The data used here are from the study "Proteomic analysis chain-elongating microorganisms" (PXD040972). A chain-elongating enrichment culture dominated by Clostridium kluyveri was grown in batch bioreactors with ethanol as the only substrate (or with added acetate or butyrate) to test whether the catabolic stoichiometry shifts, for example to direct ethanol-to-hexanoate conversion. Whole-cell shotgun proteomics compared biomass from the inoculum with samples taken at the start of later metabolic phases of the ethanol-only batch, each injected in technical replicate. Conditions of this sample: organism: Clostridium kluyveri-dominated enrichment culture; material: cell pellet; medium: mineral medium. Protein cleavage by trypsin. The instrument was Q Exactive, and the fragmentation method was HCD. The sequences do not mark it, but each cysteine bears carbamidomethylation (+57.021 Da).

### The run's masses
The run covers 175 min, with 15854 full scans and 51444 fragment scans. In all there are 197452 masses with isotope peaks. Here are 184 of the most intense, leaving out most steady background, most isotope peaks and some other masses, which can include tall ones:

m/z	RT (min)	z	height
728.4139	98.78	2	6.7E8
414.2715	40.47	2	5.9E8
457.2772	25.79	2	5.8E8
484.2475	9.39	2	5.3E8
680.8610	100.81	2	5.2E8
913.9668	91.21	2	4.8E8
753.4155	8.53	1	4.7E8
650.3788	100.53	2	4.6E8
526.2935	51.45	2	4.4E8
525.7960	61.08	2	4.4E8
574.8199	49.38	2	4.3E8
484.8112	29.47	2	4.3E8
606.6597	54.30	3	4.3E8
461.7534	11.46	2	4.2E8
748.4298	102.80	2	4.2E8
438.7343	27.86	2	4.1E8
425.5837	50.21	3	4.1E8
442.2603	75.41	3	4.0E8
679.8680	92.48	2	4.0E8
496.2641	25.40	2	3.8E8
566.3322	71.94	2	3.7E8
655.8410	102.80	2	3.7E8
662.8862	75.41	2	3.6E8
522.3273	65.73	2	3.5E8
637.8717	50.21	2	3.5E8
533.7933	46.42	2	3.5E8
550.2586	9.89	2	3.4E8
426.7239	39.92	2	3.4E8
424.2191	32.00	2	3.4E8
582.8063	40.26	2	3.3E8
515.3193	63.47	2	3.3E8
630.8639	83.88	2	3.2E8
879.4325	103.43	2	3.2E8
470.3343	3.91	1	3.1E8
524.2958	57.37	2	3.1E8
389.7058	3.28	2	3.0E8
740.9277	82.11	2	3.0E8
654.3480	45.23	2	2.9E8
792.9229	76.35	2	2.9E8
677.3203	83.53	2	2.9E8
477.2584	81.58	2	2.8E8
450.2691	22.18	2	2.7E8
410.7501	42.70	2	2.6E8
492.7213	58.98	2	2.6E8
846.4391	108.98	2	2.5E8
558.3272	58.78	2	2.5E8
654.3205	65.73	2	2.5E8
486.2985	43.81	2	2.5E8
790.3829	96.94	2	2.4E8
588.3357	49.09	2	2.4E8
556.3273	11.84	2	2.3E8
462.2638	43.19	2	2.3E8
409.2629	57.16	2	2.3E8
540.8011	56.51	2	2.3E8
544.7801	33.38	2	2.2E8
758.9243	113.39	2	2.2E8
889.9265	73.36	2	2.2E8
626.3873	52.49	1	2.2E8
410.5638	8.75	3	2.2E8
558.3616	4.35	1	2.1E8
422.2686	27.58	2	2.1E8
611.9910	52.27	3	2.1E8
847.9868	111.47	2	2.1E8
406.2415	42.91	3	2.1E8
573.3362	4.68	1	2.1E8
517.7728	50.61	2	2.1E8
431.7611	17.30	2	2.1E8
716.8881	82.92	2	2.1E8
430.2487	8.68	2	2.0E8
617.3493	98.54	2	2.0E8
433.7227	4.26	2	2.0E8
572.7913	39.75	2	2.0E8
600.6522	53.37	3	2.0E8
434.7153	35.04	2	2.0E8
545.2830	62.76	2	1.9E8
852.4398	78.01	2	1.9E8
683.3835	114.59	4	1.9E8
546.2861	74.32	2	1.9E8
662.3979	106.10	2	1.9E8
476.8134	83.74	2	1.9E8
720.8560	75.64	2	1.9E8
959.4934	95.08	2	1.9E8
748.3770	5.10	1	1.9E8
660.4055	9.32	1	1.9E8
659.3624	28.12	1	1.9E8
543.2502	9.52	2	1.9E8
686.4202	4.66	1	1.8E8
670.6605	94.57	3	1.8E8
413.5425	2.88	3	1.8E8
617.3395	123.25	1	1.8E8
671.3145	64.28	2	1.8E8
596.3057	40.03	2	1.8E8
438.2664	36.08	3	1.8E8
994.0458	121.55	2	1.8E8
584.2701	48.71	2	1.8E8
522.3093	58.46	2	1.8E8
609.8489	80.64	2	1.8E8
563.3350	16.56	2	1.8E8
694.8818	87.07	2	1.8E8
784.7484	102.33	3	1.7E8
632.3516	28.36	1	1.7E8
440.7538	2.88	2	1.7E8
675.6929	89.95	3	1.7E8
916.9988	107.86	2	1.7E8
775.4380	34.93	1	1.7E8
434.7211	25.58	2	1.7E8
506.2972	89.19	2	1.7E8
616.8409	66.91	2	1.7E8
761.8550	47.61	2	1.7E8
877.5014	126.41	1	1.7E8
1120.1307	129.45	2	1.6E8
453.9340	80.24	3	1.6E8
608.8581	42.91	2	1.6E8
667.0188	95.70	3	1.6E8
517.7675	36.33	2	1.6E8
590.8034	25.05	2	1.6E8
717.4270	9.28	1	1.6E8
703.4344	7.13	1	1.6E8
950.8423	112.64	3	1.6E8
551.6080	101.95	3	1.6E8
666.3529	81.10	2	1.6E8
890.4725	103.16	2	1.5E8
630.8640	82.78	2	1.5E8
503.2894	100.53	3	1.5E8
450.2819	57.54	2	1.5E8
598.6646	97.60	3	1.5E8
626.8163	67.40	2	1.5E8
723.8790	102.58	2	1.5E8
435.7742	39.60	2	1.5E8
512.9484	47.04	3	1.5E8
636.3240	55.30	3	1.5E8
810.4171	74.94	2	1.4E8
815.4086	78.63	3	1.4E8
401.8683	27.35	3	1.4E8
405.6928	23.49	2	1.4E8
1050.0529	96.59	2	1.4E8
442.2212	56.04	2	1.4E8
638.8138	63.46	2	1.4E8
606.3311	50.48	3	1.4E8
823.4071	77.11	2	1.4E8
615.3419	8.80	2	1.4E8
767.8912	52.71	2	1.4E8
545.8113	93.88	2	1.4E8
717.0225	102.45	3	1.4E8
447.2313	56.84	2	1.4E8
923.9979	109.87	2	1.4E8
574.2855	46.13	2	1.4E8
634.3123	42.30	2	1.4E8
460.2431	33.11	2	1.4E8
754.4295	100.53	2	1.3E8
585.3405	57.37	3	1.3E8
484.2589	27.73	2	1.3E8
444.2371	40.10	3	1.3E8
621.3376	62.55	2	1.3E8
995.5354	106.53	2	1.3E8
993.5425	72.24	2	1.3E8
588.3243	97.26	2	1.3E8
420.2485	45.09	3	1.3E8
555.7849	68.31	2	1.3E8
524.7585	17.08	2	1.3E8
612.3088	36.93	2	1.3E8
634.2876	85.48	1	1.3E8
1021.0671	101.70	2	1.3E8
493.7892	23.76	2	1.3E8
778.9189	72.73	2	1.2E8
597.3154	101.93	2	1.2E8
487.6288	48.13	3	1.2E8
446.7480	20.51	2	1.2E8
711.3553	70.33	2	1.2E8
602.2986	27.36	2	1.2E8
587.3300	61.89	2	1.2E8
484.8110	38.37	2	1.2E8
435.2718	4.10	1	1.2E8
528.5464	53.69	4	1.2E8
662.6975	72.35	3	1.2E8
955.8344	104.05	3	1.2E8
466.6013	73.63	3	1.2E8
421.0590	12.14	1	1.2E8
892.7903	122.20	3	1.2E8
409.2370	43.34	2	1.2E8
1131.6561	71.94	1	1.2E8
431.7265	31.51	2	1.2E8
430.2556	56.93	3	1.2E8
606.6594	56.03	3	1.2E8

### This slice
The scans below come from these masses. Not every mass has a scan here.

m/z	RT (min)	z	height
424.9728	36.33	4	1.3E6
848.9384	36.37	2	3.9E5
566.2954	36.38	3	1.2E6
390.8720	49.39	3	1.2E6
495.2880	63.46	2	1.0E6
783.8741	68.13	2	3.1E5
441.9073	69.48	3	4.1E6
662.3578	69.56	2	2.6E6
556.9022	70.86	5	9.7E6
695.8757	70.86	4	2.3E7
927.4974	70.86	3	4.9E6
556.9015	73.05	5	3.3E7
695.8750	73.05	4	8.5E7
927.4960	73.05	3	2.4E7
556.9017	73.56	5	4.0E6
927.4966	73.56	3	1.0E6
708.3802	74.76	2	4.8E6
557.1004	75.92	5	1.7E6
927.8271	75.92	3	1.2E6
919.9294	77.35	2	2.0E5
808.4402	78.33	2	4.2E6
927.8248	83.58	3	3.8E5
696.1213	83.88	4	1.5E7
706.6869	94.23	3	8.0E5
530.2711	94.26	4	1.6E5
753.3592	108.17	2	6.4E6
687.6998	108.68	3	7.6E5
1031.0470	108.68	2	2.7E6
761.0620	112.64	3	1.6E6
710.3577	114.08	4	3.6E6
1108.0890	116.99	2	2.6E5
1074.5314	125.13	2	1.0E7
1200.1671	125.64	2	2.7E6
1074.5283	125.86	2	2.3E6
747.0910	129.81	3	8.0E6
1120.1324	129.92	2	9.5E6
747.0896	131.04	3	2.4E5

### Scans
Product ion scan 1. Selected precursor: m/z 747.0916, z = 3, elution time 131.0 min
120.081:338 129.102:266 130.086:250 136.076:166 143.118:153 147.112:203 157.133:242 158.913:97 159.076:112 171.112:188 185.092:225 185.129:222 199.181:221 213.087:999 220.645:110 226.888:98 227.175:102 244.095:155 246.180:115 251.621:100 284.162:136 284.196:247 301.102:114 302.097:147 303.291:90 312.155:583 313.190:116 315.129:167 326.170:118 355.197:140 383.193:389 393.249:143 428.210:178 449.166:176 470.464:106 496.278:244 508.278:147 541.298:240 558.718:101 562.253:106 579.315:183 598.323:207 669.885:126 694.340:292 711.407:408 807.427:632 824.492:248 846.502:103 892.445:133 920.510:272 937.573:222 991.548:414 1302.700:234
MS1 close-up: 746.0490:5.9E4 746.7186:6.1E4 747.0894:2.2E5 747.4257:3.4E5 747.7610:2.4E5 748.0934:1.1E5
Rank 1: VALIDQALIPDVAILDADFVK - near certain
Identified fragments:
- 147.112: y_1
- 246.180: y_2
- 393.249: y_3
- 508.278: y_4
- 579.315: y_5
- 694.340: y_6
- 807.427: y_7
- 920.510: y_8
- 991.548: y_9
- 496.278: y_9(2+)
- 1302.700: y_12
- 171.112: b_2
- 284.196: b_3
- 711.407: b_7
- 824.492: b_8
- 937.573: b_9
- 129.102: y_1-18
- 130.086: y_1-17
- 143.118: a_2
- 157.133: int AL-28
- 185.092: int PD-28
- 185.129: int AL
- 199.181: int LI-28
- 213.087: int PD
- 227.175: int LI
- 244.095: int DQ
- 302.097: int DAD
- 312.155: int PDV
- 313.190: int QAL
- 315.129: int DQA
- 326.170: int IPD
- 383.193: int PDVA
- 449.166: int DADF
- 120.081: immonium F

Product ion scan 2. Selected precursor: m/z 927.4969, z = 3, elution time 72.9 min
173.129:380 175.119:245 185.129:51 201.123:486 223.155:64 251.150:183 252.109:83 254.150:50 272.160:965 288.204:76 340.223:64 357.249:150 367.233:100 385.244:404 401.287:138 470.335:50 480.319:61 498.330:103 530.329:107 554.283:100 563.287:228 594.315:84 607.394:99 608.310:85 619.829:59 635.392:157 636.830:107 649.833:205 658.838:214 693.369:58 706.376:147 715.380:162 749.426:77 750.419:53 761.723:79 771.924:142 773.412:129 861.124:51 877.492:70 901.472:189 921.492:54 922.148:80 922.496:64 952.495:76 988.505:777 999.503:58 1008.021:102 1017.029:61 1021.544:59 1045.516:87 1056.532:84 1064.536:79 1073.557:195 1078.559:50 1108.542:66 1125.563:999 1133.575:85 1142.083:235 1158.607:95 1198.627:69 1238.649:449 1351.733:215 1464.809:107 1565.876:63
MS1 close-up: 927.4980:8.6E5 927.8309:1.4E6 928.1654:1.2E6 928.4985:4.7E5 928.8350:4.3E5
Rank 1: SLALLHNQGSGHTLIIHSQNEEIIR - near certain
Identified fragments:
- 175.119: y_1
- 288.204: y_2
- 401.287: y_3
- 530.329: y_4
- 773.412: y_6
- 901.472: y_7
- 988.505: y_8
- 1125.563: y_9
- 563.287: y_9(2+)
- 1238.649: y_10
- 619.829: y_10(2+)
- 1351.733: y_11
- 1464.809: y_12
- 1565.876: y_13
- 952.495: y_17(2+)
- 1073.557: y_19(2+)
- 1142.083: y_20(2+)
- 1198.627: y_21(2+)
- 201.123: b_2
- 272.160: b_3
- 385.244: b_4
- 498.330: b_5
- 635.392: b_6
- 749.426: b_7
- 877.492: b_8
- 1021.544: b_10
- 1078.559: b_11
- 608.310: b_12(2+)
- 658.838: b_13(2+)
- 715.380: b_14(2+)
- 771.924: b_15(2+)
- 1108.542: y_9-17
- 554.283: y_9-18(2+)
- 1008.021: y_18-17(2+)
- 1133.575: y_20-17(2+)
- 254.150: b_3-18
- 367.233: b_4-18
- 480.319: b_5-18
- 649.833: b_13-18(2+)
- 706.376: b_14-18(2+)
- 173.129: a_2
- 357.249: a_4
- 470.335: a_5
- 607.394: a_6
- 921.492: precursor-18(3+)
- 185.129: int LA
- 223.155: int LH-28
- 251.150: int LH
- 252.109: int HN

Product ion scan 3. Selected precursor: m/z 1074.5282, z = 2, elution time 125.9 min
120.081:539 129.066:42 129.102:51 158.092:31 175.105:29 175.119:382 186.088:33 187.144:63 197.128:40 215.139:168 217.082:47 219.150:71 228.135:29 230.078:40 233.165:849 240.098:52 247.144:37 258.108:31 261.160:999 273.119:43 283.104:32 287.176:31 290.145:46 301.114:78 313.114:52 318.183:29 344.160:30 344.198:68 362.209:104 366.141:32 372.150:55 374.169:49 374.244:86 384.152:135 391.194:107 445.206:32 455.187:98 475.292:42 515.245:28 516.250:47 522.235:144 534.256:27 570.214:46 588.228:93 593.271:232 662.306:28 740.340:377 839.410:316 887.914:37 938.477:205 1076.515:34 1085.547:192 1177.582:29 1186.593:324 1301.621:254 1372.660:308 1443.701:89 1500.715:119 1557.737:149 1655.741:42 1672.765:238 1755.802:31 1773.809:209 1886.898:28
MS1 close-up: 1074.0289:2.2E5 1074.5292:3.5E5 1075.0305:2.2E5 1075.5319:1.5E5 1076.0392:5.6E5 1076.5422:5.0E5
Rank 1: GTDGAIEEAYRLAREEPDR - long shot
Identified fragments:
- 175.119: y_1
- 290.145: y_2
- 516.250: y_4
- 515.245: b_6
- 158.092: y_1-17
- 273.119: y_2-17
- 313.114: b_4-18
- 384.152: b_5-18

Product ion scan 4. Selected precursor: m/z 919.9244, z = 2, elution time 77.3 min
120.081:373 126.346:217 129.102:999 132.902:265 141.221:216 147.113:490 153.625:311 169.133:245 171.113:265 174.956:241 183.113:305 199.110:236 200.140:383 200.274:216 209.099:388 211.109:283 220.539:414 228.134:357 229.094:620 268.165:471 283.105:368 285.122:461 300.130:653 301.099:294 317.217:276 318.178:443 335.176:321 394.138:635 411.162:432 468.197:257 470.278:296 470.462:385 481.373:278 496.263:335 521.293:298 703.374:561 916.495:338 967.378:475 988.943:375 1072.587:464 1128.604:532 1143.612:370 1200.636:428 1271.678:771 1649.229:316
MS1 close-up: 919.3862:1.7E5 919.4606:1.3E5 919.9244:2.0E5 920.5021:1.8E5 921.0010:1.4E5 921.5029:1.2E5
Rank 1: no confident match

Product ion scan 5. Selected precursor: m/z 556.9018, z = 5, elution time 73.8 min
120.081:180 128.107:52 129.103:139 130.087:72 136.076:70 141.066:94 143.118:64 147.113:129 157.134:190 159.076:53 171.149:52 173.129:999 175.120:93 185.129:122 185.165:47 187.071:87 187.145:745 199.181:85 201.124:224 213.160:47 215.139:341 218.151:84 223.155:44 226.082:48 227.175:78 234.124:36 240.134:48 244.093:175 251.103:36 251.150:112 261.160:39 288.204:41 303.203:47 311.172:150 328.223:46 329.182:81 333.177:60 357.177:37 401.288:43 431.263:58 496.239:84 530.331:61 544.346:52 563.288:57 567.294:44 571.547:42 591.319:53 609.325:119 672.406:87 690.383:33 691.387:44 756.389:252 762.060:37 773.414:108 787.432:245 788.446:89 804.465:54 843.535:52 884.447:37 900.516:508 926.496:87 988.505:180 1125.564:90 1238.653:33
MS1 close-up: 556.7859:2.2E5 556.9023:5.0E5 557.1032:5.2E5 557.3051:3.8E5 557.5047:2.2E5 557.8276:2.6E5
Same neutral mass as scan 2, in a different charge state. Shared peaks include scan 2's y_2, y_3, y_4, y_6, y_8, y_9, y_9(2+) and y_10.
Rank 1: SLALLHNQGSGHTLIIHSQNEEIIR - very likely
Identified fragments:
- 175.120: y_1
- 288.204: y_2
- 401.288: y_3
- 530.331: y_4
- 773.414: y_6
- 988.505: y_8
- 1125.564: y_9
- 563.288: y_9(2+)
- 1238.653: y_10
- 201.124: b_2
- 756.389: y_6-17
- 884.447: y_7-17
- 173.129: a_2
- 328.223: int TLI

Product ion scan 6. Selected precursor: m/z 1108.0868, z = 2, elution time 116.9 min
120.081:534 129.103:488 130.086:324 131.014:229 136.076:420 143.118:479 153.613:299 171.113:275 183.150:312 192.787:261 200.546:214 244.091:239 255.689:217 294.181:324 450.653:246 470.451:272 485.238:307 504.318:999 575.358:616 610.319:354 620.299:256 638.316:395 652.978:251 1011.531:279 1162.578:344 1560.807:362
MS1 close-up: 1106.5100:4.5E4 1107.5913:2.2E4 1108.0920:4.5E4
Rank 1: GIENAGIITAIN(+0.98)IDEDAPIFK - toss-up / GIENAGIITAINIDEDAPIFK as its M+1 isotope - long shot
Identified fragments under the best match:
- 294.181: y_2
- 504.318: y_4
- 575.358: y_5
- 1162.578: y_10
- 638.316: y_11(2+)
- 1560.807: y_14
- 171.113: b_2
- 485.238: b_5
- 129.103: y_1-18
- 130.086: y_1-17
- 143.118: a_2
- 244.091: int EN
- 120.081: immonium F

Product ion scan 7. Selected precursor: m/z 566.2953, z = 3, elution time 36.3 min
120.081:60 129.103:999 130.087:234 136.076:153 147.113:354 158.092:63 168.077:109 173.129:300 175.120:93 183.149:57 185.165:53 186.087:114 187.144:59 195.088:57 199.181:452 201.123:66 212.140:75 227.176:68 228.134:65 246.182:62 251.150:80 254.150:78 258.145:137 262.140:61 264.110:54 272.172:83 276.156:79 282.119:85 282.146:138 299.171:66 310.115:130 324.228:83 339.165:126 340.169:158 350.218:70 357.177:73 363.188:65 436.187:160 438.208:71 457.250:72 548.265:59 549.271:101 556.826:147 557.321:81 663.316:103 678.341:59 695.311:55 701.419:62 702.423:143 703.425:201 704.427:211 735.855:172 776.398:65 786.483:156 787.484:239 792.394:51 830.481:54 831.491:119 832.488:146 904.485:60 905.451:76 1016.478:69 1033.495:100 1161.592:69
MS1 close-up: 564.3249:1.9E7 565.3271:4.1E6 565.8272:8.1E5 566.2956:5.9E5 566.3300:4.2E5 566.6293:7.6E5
Rank 1: IIN(+0.98)GHKQEINLCEK - very likely
Identified fragments:
- 147.113: y_1
- 276.156: y_2
- 436.187: y_3
- 549.271: y_4
- 663.316: y_5
- 776.398: y_6
- 1033.495: y_8
- 1161.592: y_9
- 678.341: y_11(2+)
- 735.855: y_12(2+)
- 792.394: y_13(2+)
- 227.176: b_2
- 129.103: y_1-18
- 130.087: y_1-17
- 258.145: y_2-18
- 1016.478: y_8-17
- 199.181: a_2
- 310.115: int N(+0.98)GH
- 339.165: int EIN-18
- 357.177: int EIN
- 438.208: int N(+0.98)GHK

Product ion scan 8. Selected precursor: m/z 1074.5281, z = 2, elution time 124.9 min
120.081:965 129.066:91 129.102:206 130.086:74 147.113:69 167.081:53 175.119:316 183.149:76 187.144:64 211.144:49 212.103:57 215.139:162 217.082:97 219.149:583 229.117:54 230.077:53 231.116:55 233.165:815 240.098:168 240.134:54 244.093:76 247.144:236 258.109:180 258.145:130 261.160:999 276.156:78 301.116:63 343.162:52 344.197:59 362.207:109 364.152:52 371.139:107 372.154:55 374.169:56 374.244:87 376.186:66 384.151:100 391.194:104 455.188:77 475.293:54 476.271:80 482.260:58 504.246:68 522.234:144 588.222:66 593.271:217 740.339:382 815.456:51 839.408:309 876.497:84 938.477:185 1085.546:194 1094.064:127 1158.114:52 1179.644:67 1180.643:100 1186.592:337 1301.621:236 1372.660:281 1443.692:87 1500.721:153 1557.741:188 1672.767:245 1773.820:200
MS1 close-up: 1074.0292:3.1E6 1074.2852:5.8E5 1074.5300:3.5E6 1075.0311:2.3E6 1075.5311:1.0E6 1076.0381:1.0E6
Rank 1: KEFYYEGGISSFVEHLNK as its M+1 isotope - toss-up
Identified fragments:
- 147.113: y_1
- 261.160: y_2
- 374.244: y_3
- 258.145: b_2
- 1773.820: b_15
- 129.102: y_1-18
- 130.086: y_1-17
- 240.134: b_2-18
- 244.093: int EGG
- 376.186: int FVE
- 120.081: immonium F

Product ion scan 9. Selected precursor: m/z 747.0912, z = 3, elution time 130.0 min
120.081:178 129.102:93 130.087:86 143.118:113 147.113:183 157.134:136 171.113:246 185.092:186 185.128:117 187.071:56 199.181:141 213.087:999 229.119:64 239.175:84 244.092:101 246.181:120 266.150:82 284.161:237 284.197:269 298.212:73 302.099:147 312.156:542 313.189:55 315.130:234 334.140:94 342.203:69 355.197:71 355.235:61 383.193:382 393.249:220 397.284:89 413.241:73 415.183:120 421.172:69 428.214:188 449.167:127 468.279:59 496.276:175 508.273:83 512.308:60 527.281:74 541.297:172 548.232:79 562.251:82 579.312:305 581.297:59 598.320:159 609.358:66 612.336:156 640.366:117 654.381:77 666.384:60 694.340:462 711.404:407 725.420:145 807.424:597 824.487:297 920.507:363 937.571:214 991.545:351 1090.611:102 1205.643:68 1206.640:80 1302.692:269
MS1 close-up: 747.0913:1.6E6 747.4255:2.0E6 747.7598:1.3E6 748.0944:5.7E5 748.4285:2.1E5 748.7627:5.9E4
The same precursor as scan 1. Recurring here: that scan's y_4, y_5, y_6, y_7, y_8, y_9, y_9(2+) and y_12.
Rank 1: VALIDQALIPDVAILDADFVK - near certain
Identified fragments:
- 147.113: y_1
- 246.181: y_2
- 393.249: y_3
- 508.273: y_4
- 579.312: y_5
- 694.340: y_6
- 807.424: y_7
- 920.507: y_8
- 991.545: y_9
- 496.276: y_9(2+)
- 1090.611: y_10
- 1205.643: y_11
- 1302.692: y_12
- 171.113: b_2
- 284.197: b_3
- 397.284: b_4
- 512.308: b_5
- 640.366: b_6
- 711.404: b_7
- 824.487: b_8
- 937.571: b_9
- 129.102: y_1-18
- 130.087: y_1-17
- 143.118: a_2
- 157.134: int AL-28
- 185.092: int PD-28
- 185.128: int AL
- 187.071: int DA
- 213.087: int PD
- 229.119: int ID
- 244.092: int DQ
- 298.212: int ALI
- 302.099: int DAD
- 312.156: int PDV
- 313.189: int QAL
- 315.130: int DQA
- 334.140: int ADF
- 342.203: int LID
- 383.193: int PDVA
- 413.241: int ALID
- 415.183: int LDAD
- 428.214: int IDQA
- 449.167: int DADF
- 609.358: int PDVAIL
- 120.081: immonium F
- 1206.640: y_11 M+1

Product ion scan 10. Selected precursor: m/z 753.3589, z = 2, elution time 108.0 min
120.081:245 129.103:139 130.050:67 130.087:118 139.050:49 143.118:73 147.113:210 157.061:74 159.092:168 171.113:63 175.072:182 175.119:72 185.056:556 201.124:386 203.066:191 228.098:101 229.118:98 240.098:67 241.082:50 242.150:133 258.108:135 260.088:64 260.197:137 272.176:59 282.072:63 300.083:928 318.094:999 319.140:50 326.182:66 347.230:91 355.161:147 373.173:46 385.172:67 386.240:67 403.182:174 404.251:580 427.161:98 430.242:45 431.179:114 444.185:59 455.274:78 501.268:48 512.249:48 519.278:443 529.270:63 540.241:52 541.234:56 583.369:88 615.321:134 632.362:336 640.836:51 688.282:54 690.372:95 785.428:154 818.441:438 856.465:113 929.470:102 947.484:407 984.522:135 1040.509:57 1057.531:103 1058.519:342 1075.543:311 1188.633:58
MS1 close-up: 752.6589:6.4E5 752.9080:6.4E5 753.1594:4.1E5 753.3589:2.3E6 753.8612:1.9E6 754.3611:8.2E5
Rank 1: DSDIQEWIDGSIK - near certain
Identified fragments:
- 147.113: y_1
- 260.197: y_2
- 347.230: y_3
- 404.251: y_4
- 519.278: y_5
- 632.362: y_6
- 818.441: y_7
- 947.484: y_8
- 1075.543: y_9
- 1188.633: y_10
- 203.066: b_2
- 318.094: b_3
- 431.179: b_4
- 688.282: b_6
- 129.103: y_1-18
- 130.087: y_1-17
- 386.240: y_4-18
- 501.268: y_5-18
- 929.470: y_8-18
- 1057.531: y_9-18
- 1058.519: y_9-17
- 529.270: y_9-18(2+)
- 185.056: b_2-18
- 300.083: b_3-18
- 175.072: a_2
- 403.182: a_4
- 201.124: int SI
- 229.118: int DI
- 240.098: int QE-18
- 242.150: int IQ
- 258.108: int QE
- 260.088: int DGS
- 373.173: int IDGS
- 444.185: int QEW
- 159.092: immonium W
Further peaks fit a co-eluting peptide: RANVKPEQIDEVIFGNVIQAGLGQSPAR (4+, m/z 752.41): y_1 175.119, y_4 430.242, y_6 615.321, y_8 785.428, y_9 856.465, y_10 984.522

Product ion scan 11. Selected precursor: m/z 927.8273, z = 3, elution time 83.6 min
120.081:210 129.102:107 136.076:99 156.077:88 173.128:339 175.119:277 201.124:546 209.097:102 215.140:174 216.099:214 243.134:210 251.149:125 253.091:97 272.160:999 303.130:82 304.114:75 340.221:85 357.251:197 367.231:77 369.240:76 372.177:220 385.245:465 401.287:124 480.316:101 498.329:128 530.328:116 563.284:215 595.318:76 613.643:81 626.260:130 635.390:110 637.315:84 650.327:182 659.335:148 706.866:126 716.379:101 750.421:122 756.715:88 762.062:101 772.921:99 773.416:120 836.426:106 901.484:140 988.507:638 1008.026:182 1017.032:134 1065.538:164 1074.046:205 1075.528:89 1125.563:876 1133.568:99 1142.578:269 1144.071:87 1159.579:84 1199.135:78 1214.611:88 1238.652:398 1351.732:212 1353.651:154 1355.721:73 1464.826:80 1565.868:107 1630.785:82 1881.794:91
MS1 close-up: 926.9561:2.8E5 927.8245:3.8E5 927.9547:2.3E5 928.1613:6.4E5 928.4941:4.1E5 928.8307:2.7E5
Against scan 5, the neutral mass is about 0.99 Da heavier. Shared peaks include that scan's y_1, y_3, y_4, y_6, y_8, y_9, y_9(2+) and y_10.
Rank 1: SLALLHN(+0.98)QGSGHTLIIHSQNEEIIR - very likely / SLALLHNQ(+0.98)GSGHTLIIHSQNEEIIR - long shot
Identified fragments under the best match:
- 175.119: y_1
- 401.287: y_3
- 530.328: y_4
- 773.416: y_6
- 901.484: y_7
- 988.507: y_8
- 1125.563: y_9
- 563.284: y_9(2+)
- 1238.652: y_10
- 1351.732: y_11
- 1464.826: y_12
- 1565.868: y_13
- 1074.046: y_19(2+)
- 1142.578: y_20(2+)
- 201.124: b_2
- 272.160: b_3
- 385.245: b_4
- 498.329: b_5
- 635.390: b_6
- 750.421: b_7
- 659.335: b_13(2+)
- 1008.026: y_18-17(2+)
- 1065.538: y_19-17(2+)
- 1133.568: y_20-18(2+)
- 367.231: b_4-18
- 480.316: b_5-18
- 650.327: b_13-18(2+)
- 706.866: b_14-18(2+)
- 173.128: a_2
- 357.251: a_4
- 215.140: int TL
- 216.099: int SQ
- 243.134: int EI
- 251.149: int LH
- 253.091: int HN(+0.98)
- 372.177: int EEI

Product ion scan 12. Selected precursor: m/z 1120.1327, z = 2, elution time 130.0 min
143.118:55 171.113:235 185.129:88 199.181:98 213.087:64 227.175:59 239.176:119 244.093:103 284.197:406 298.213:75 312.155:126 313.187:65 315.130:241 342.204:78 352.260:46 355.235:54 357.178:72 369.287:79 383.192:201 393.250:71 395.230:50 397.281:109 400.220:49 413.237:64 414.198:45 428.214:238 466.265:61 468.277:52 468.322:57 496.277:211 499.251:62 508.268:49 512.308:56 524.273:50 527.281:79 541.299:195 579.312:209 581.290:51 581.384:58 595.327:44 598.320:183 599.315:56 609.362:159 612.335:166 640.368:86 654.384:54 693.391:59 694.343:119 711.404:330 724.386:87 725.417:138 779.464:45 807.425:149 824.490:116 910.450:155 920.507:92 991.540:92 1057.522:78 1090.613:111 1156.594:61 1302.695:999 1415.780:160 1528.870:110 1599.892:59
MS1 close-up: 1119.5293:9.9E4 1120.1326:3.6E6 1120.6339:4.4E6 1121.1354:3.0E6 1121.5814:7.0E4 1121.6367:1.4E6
The same neutral mass as scan 9, in a different charge state and at about the same time. The peaks in common include scan 9's y_3, y_5, y_6, y_7, y_8, y_9, y_10 and y_12.
Rank 1: VALIDQALIPDVAILDADFVK - near certain
Identified fragments:
- 393.250: y_3
- 579.312: y_5
- 694.343: y_6
- 807.425: y_7
- 920.507: y_8
- 991.540: y_9
- 1090.613: y_10
- 1302.695: y_12
- 1415.780: y_13
- 1528.870: y_14
- 1599.892: y_15
- 171.113: b_2
- 284.197: b_3
- 397.281: b_4
- 512.308: b_5
- 640.368: b_6
- 711.404: b_7
- 824.490: b_8
- 693.391: b_7-18
- 143.118: a_2
- 369.287: a_4
- 185.129: int AL
- 199.181: int LI-28
- 213.087: int PD
- 227.175: int LI
- 244.093: int DQ
- 298.213: int ALI
- 312.155: int PDV
- 313.187: int QAL
- 315.130: int DQA
- 342.204: int LID
- 357.178: int IDQ
- 383.192: int PDVA
- 413.237: int ALID
- 428.214: int IDQA
- 496.277: int PDVAI
- 609.362: int PDVAIL

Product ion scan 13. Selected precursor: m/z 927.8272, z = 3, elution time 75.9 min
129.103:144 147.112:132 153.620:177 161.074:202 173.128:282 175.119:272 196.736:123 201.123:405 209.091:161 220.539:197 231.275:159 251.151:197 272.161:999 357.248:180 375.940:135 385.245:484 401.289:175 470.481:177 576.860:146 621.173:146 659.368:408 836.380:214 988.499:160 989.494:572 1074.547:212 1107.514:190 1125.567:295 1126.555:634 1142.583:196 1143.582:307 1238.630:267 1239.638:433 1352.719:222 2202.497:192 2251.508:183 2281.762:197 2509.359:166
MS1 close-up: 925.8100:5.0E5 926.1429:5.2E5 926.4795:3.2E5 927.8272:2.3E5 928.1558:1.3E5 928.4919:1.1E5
The same precursor as scan 11, but 8 min earlier. A modification may sit on another residue here, which would move the fragments between the two sites. The peaks in common include that scan's b_2, b_3, b_4, y_1, y_3 and y_20(2+).
Rank 1: SLALLHNQGSGHTLIIHSQN(+0.98)EEIIR - very likely
Identified fragments:
- 175.119: y_1
- 401.289: y_3
- 659.368: y_5
- 989.494: y_8
- 1126.555: y_9
- 1239.638: y_10
- 1352.719: y_11
- 1142.583: y_20(2+)
- 201.123: b_2
- 272.161: b_3
- 385.245: b_4
- 1238.630: b_23-18(2+)
- 173.128: a_2
- 357.248: a_4
- 251.151: int LH

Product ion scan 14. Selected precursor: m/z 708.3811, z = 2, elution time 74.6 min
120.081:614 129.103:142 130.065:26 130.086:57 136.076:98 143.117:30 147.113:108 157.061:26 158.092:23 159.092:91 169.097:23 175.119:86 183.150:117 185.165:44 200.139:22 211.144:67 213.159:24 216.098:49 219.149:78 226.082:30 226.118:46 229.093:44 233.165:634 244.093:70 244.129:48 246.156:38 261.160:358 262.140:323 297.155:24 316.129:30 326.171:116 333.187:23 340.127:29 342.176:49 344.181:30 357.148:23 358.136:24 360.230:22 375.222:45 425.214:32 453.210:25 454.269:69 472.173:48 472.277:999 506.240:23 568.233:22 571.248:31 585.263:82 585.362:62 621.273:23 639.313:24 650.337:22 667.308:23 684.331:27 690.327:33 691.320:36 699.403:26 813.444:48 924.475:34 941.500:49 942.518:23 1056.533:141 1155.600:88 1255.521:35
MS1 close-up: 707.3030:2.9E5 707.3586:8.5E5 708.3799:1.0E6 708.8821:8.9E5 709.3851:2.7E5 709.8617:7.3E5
Rank 1: LFVDQNNIPIDK - likely
Identified fragments:
- 147.113: y_1
- 262.140: y_2
- 375.222: y_3
- 472.277: y_4
- 585.362: y_5
- 699.403: y_6
- 813.444: y_7
- 941.500: y_8
- 1056.533: y_9
- 1155.600: y_10
- 261.160: b_2
- 360.230: b_3
- 129.103: y_1-18
- 130.086: y_1-17
- 244.129: y_2-18
- 454.269: y_4-18
- 924.475: y_8-17
- 233.165: a_2
- 183.150: int IP-28
- 211.144: int IP
- 216.098: int DQ-28
- 229.093: int NN
- 244.093: int DQ
- 326.171: int PID
- 342.176: int NNI
- 358.136: int DQN
- 120.081: immonium F

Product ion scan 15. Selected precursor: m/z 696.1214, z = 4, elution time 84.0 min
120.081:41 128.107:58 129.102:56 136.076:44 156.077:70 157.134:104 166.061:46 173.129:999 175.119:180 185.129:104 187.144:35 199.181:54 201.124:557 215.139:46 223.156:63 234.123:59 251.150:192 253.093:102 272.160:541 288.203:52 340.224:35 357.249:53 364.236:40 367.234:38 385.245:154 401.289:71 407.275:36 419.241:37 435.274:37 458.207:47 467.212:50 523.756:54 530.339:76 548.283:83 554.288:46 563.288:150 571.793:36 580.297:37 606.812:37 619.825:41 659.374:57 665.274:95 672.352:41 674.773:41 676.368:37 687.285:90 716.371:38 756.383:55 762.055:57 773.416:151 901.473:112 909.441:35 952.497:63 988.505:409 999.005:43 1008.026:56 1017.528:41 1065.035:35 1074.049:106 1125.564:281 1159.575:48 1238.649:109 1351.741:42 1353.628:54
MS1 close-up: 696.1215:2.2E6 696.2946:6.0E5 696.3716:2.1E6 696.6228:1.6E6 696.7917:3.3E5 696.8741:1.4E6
Same neutral mass as scan 13, at another charge, but 8 min later. A modification may sit on another residue here, which would move the fragments between the two sites. Shared peaks include that scan's b_2, b_3, b_4, y_1, y_3 and y_5.
Rank 1: SLALLHN(+0.98)QGSGHTLIIHSQNEEIIR - likely / SLALLHNQ(+0.98)GSGHTLIIHSQNEEIIR - long shot
Identified fragments under the best match:
- 175.119: y_1
- 288.203: y_2
- 401.289: y_3
- 659.374: y_5
- 773.416: y_6
- 901.473: y_7
- 988.505: y_8
- 1125.564: y_9
- 563.288: y_9(2+)
- 1238.649: y_10
- 619.825: y_10(2+)
- 1351.741: y_11
- 676.368: y_11(2+)
- 952.497: y_17(2+)
- 1074.049: y_19(2+)
- 716.371: y_19(3+)
- 762.055: y_20(3+)
- 201.124: b_2
- 272.160: b_3
- 385.245: b_4
- 756.383: y_6-17
- 554.288: y_9-18(2+)
- 1008.026: y_18-17(2+)
- 1065.035: y_19-18(2+)
- 367.234: b_4-18
- 173.129: a_2
- 357.249: a_4
- 157.134: int LA-28
- 185.129: int LA
- 187.144: int TL-28
- 215.139: int TL
- 223.156: int LH-28
- 251.150: int LH
- 253.093: int HN(+0.98)
- 364.236: int LLH
- 435.274: int ALLH

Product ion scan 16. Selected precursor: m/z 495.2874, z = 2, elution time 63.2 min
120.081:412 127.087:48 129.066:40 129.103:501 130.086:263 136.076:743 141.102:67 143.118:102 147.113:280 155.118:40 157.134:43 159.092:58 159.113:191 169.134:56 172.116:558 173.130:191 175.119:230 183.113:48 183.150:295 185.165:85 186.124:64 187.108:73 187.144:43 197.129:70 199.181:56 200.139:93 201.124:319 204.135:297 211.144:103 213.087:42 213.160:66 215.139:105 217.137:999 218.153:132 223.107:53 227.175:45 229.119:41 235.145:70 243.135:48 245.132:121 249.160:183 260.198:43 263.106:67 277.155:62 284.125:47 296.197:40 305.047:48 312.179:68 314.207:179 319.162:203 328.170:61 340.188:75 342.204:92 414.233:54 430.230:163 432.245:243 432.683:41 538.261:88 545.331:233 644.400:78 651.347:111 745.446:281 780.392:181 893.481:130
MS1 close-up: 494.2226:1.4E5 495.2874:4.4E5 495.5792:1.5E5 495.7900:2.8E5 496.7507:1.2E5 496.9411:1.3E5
Rank 1: MITVILDGK - near certain
Identified fragments:
- 147.113: y_1
- 204.135: y_2
- 319.162: y_3
- 432.245: y_4
- 545.331: y_5
- 644.400: y_6
- 745.446: y_7
- 245.132: b_2
- 129.103: y_1-18
- 130.086: y_1-17
- 186.124: y_2-18
- 187.108: y_2-17
- 414.233: y_4-18
- 328.170: b_3-18
- 217.137: a_2
- 296.197: int ITV-18
- 314.207: int ITV
- 342.204: int ILD

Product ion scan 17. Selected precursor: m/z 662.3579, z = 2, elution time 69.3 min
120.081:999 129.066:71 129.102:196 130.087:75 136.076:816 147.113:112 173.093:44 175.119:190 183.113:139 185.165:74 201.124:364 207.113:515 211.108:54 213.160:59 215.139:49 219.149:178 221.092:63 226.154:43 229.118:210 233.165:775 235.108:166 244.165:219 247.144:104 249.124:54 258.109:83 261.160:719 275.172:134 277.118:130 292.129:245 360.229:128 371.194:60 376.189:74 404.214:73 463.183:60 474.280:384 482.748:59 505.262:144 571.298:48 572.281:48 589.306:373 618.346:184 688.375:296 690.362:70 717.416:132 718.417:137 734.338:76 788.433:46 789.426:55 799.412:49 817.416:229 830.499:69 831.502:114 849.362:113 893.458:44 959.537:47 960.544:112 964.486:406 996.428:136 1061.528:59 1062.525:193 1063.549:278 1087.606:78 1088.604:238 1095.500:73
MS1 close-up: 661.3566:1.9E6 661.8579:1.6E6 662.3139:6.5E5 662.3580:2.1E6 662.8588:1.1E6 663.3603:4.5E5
Rank 1: FLVFEVN(+0.98)GNKR - near certain
Identified fragments:
- 175.119: y_1
- 474.280: y_4
- 589.306: y_5
- 688.375: y_6
- 817.416: y_7
- 964.486: y_8
- 482.748: y_8(2+)
- 1063.549: y_9
- 261.160: b_2
- 360.229: b_3
- 572.281: y_5-17
- 799.412: y_7-18
- 233.165: a_2
- 185.165: int LV-28
- 201.124: int EV-28
- 211.108: int EV-18
- 213.160: int LV
- 219.149: int VF-28
- 229.118: int EV
- 247.144: int VF
- 249.124: int FE-28
- 277.118: int FE
- 376.189: int VFE
- 120.081: immonium F

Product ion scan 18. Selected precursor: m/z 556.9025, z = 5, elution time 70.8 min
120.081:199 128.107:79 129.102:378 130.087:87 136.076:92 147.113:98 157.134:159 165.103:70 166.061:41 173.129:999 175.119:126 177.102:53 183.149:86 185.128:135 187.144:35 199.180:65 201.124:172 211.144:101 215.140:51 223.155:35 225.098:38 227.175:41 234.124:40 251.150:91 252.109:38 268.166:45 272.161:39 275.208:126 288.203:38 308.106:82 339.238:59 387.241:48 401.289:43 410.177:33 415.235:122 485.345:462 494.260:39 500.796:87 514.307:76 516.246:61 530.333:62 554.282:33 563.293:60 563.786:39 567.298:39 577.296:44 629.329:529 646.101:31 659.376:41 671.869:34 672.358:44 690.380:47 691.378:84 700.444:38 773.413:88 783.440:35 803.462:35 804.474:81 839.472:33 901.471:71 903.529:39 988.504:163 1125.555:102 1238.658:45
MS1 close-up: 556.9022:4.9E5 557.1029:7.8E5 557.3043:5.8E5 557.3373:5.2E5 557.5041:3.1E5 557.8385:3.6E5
The same precursor as scan 5, but 3 min earlier. Recurring here: that scan's y_2, y_3, y_4, y_6, y_8, y_9, y_9(2+) and y_10.
Rank 1: SLALLHNQGSGHTLIIHSQNEEIIR - near certain
Identified fragments:
- 175.119: y_1
- 288.203: y_2
- 401.289: y_3
- 530.333: y_4
- 659.376: y_5
- 773.413: y_6
- 901.471: y_7
- 988.504: y_8
- 1125.555: y_9
- 563.293: y_9(2+)
- 1238.658: y_10
- 783.440: y_13(2+)
- 201.124: b_2
- 272.161: b_3
- 554.282: y_9-18(2+)
- 173.129: a_2

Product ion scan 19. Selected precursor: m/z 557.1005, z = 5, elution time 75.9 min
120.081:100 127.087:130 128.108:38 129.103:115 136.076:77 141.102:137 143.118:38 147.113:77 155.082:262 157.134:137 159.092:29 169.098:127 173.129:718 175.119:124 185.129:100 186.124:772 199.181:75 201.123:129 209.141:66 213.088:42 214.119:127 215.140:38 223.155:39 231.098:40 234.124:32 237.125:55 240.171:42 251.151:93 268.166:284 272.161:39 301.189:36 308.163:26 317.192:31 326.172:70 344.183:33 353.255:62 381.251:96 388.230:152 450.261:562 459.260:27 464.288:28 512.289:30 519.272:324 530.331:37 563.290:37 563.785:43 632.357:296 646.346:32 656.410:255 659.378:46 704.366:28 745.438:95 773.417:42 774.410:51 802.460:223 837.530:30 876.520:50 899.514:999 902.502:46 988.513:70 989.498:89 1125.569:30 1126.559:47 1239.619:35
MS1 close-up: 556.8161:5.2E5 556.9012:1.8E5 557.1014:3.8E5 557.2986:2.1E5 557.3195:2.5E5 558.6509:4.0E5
Rank 1: SLALLHNQGSGHTLIIHSQNEEIIR as its M+1 isotope - toss-up / SLALLHN(+0.98)QGSGHTLIIHSQNEEIIR - long shot / SLALLHNQGSGHTLIIHSQN(+0.98)EEIIR - long shot
Identified fragments under the best match:
- 175.119: y_1
- 530.331: y_4
- 659.378: y_5
- 773.417: y_6
- 988.513: y_8
- 1125.569: y_9
- 563.290: y_9(2+)
- 201.123: b_2
- 272.161: b_3
- 173.129: a_2

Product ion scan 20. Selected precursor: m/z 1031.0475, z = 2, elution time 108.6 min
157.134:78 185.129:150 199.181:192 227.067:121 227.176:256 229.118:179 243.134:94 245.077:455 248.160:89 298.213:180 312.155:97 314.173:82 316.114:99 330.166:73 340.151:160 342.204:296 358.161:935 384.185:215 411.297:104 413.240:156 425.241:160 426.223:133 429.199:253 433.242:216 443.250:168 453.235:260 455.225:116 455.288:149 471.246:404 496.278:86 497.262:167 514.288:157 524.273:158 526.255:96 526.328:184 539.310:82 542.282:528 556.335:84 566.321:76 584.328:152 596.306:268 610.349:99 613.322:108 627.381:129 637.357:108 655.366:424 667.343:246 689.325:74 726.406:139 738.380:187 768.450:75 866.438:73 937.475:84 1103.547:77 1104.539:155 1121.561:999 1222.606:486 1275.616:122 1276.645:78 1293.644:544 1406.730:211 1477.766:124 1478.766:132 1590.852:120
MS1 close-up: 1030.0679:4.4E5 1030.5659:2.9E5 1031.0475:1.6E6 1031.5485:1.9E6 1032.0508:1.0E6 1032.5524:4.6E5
Rank 1: EDLILAIATPSAQAAYNATK - near certain
Identified fragments:
- 248.160: y_2
- 433.242: y_4
- 596.306: y_5
- 667.343: y_6
- 738.380: y_7
- 866.438: y_8
- 937.475: y_9
- 1121.561: y_11
- 1222.606: y_12
- 1293.644: y_13
- 1406.730: y_14
- 1477.766: y_15
- 1590.852: y_16
- 245.077: b_2
- 358.161: b_3
- 471.246: b_4
- 584.328: b_5
- 655.366: b_6
- 768.450: b_7
- 1103.547: y_11-18
- 1104.539: y_11-17
- 227.067: b_2-18
- 340.151: b_3-18
- 453.235: b_4-18
- 566.321: b_5-18
- 637.357: b_6-18
- 330.166: a_3
- 443.250: a_4
- 556.335: a_5
- 157.134: int LA-28
- 185.129: int LA
- 199.181: int LI-28
- 227.176: int LI
- 229.118: int DL
- 298.213: int ILA
- 342.204: int DLI
- 384.185: int PSAQ
- 411.297: int LILA
- 455.225: int PSAQA
- 455.288: int DLIL
- 1478.766: y_15 M+1

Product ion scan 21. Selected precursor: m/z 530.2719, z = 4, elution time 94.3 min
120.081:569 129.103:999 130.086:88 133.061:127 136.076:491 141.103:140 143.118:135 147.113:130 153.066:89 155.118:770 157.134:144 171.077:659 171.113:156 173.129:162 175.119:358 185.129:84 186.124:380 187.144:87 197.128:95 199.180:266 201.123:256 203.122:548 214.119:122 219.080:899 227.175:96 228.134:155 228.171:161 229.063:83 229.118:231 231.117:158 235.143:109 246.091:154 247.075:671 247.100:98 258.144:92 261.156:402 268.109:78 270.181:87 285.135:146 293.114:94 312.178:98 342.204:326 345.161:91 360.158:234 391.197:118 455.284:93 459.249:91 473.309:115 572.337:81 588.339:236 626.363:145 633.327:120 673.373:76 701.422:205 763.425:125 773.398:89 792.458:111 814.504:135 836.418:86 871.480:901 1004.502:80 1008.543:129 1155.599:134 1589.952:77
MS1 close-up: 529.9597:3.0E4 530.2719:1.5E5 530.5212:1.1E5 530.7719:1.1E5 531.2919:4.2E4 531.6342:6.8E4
Rank 1: VMNVEYVQFHPTTLFHR - near certain
Identified fragments:
- 175.119: y_1
- 312.178: y_2
- 459.249: y_3
- 572.337: y_4
- 673.373: y_5
- 871.480: y_7
- 1008.543: y_8
- 1155.599: y_9
- 773.398: y_12(2+)
- 231.117: b_2
- 345.161: b_3
- 633.327: y_10-18(2+)
- 203.122: a_2
- 391.197: int YVQ
- 120.081: immonium F
- 136.076: immonium Y
Further peaks fit a co-eluting peptide: DMLLDLVKN (2+, m/z 530.79): y_1 133.061, b_2 247.075, y_2 261.156, b_3 360.158, y_4 473.309, y_5 588.339, y_6 701.422, y_7 814.504

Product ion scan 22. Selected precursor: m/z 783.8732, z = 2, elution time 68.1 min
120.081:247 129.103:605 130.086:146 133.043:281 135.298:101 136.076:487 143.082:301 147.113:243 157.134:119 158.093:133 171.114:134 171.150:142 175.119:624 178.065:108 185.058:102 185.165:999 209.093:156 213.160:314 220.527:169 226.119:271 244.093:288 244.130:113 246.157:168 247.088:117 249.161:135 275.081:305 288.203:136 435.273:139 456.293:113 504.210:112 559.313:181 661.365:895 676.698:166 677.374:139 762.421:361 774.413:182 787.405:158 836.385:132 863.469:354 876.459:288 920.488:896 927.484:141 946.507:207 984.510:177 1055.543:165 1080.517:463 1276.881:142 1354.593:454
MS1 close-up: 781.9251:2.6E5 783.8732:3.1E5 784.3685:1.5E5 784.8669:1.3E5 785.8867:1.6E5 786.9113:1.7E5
Rank 1: VLGGCCGTTPEFIR - near certain
Identified fragments:
- 175.119: y_1
- 288.203: y_2
- 435.273: y_3
- 661.365: y_5
- 762.421: y_6
- 863.469: y_7
- 920.488: y_8
- 1080.517: y_9
- 1354.593: y_12
- 213.160: b_2
- 158.093: y_1-17
- 185.165: a_2
- 171.114: int LG
- 275.081: int GGC
- 120.081: immonium F
- 133.043: immonium C(cam)

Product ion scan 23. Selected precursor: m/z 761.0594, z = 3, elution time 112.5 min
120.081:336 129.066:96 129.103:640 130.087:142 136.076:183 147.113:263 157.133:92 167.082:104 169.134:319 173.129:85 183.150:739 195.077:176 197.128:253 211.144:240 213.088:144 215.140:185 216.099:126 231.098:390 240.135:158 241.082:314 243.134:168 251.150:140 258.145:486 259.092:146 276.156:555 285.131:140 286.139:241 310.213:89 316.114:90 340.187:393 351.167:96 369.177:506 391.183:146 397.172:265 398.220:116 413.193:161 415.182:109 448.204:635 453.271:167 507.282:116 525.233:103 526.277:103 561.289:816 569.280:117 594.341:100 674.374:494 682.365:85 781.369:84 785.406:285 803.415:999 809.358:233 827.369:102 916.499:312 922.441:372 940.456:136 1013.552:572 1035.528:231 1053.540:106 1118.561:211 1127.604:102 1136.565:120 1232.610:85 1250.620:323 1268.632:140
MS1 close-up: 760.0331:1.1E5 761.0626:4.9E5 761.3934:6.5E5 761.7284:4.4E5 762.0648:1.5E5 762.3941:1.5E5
Rank 1: EEGVQFHLLTNPIEILGDEK - near certain
Identified fragments:
- 147.113: y_1
- 276.156: y_2
- 391.183: y_3
- 448.204: y_4
- 561.289: y_5
- 674.374: y_6
- 803.415: y_7
- 916.499: y_8
- 1013.552: y_9
- 507.282: y_9(2+)
- 1127.604: y_10
- 259.092: b_2
- 316.114: b_3
- 415.182: b_4
- 827.369: b_7
- 940.456: b_8
- 1053.540: b_9
- 1268.632: b_11
- 129.103: y_1-18
- 130.087: y_1-17
- 258.145: y_2-18
- 785.406: y_7-18
- 241.082: b_2-18
- 397.172: b_4-18
- 525.233: b_5-18
- 809.358: b_7-18
- 922.441: b_8-18
- 1035.528: b_9-18
- 569.280: b_10-17(2+)
- 1250.620: b_11-18
- 231.098: a_2
- 183.150: int PI-28
- 197.128: int LT-18
- 211.144: int PI
- 215.140: int LT
- 216.099: int TN
- 243.134: int IE
- 251.150: int HL
- 286.139: int EGV
- 340.187: int PIE
- 398.220: int FHL
- 413.193: int QFH
- 453.271: int PIEI
- 526.277: int QFHL
- 120.081: immonium F

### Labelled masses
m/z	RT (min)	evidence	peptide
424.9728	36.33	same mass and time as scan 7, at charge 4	IIN(+0.98)GHKQEINLCEK
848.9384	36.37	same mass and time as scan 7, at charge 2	IIN(+0.98)GHKQEINLCEK
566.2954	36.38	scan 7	IIN(+0.98)GHKQEINLCEK
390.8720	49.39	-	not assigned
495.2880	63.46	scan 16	MITVILDGK
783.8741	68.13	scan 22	VLGGCCGTTPEFIR
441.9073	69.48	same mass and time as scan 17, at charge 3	FLVFEVN(+0.98)GNKR
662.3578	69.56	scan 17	FLVFEVN(+0.98)GNKR
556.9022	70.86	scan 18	SLALLHNQGSGHTLIIHSQNEEIIR
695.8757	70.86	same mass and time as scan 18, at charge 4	SLALLHNQGSGHTLIIHSQNEEIIR
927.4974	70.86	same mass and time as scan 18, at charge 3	SLALLHNQGSGHTLIIHSQNEEIIR
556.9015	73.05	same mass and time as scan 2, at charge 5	SLALLHNQGSGHTLIIHSQNEEIIR
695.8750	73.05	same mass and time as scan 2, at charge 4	SLALLHNQGSGHTLIIHSQNEEIIR
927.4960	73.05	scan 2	SLALLHNQGSGHTLIIHSQNEEIIR
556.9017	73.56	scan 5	SLALLHNQGSGHTLIIHSQNEEIIR
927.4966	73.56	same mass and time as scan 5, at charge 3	SLALLHNQGSGHTLIIHSQNEEIIR
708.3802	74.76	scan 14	LFVDQNNIPIDK (uncertain)
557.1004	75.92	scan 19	SLALLHNQGSGHTLIIHSQNEEIIR as its M+1 isotope (only a guess)
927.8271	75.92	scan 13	SLALLHNQGSGHTLIIHSQN(+0.98)EEIIR
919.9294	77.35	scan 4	not assigned
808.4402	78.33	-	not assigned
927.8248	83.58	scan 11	SLALLHN(+0.98)QGSGHTLIIHSQNEEIIR (site uncertain)
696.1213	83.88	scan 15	SLALLHN(+0.98)QGSGHTLIIHSQNEEIIR (site uncertain)
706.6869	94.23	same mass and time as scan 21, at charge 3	VMNVEYVQFHPTTLFHR
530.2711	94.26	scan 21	VMNVEYVQFHPTTLFHR
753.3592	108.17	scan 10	DSDIQEWIDGSIK
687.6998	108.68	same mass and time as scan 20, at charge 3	EDLILAIATPSAQAAYNATK
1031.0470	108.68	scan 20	EDLILAIATPSAQAAYNATK
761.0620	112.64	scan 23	EEGVQFHLLTNPIEILGDEK
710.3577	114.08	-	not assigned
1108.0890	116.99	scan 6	GIENAGIITAIN(+0.98)IDEDAPIFK (uncertain)
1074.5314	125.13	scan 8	KEFYYEGGISSFVEHLNK as its M+1 isotope (only a guess)
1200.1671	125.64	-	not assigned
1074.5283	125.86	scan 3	GTDGAIEEAYRLAREEPDR (only a guess)
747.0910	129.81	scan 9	VALIDQALIPDVAILDADFVK
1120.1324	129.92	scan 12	VALIDQALIPDVAILDADFVK
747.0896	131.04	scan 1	VALIDQALIPDVAILDADFVK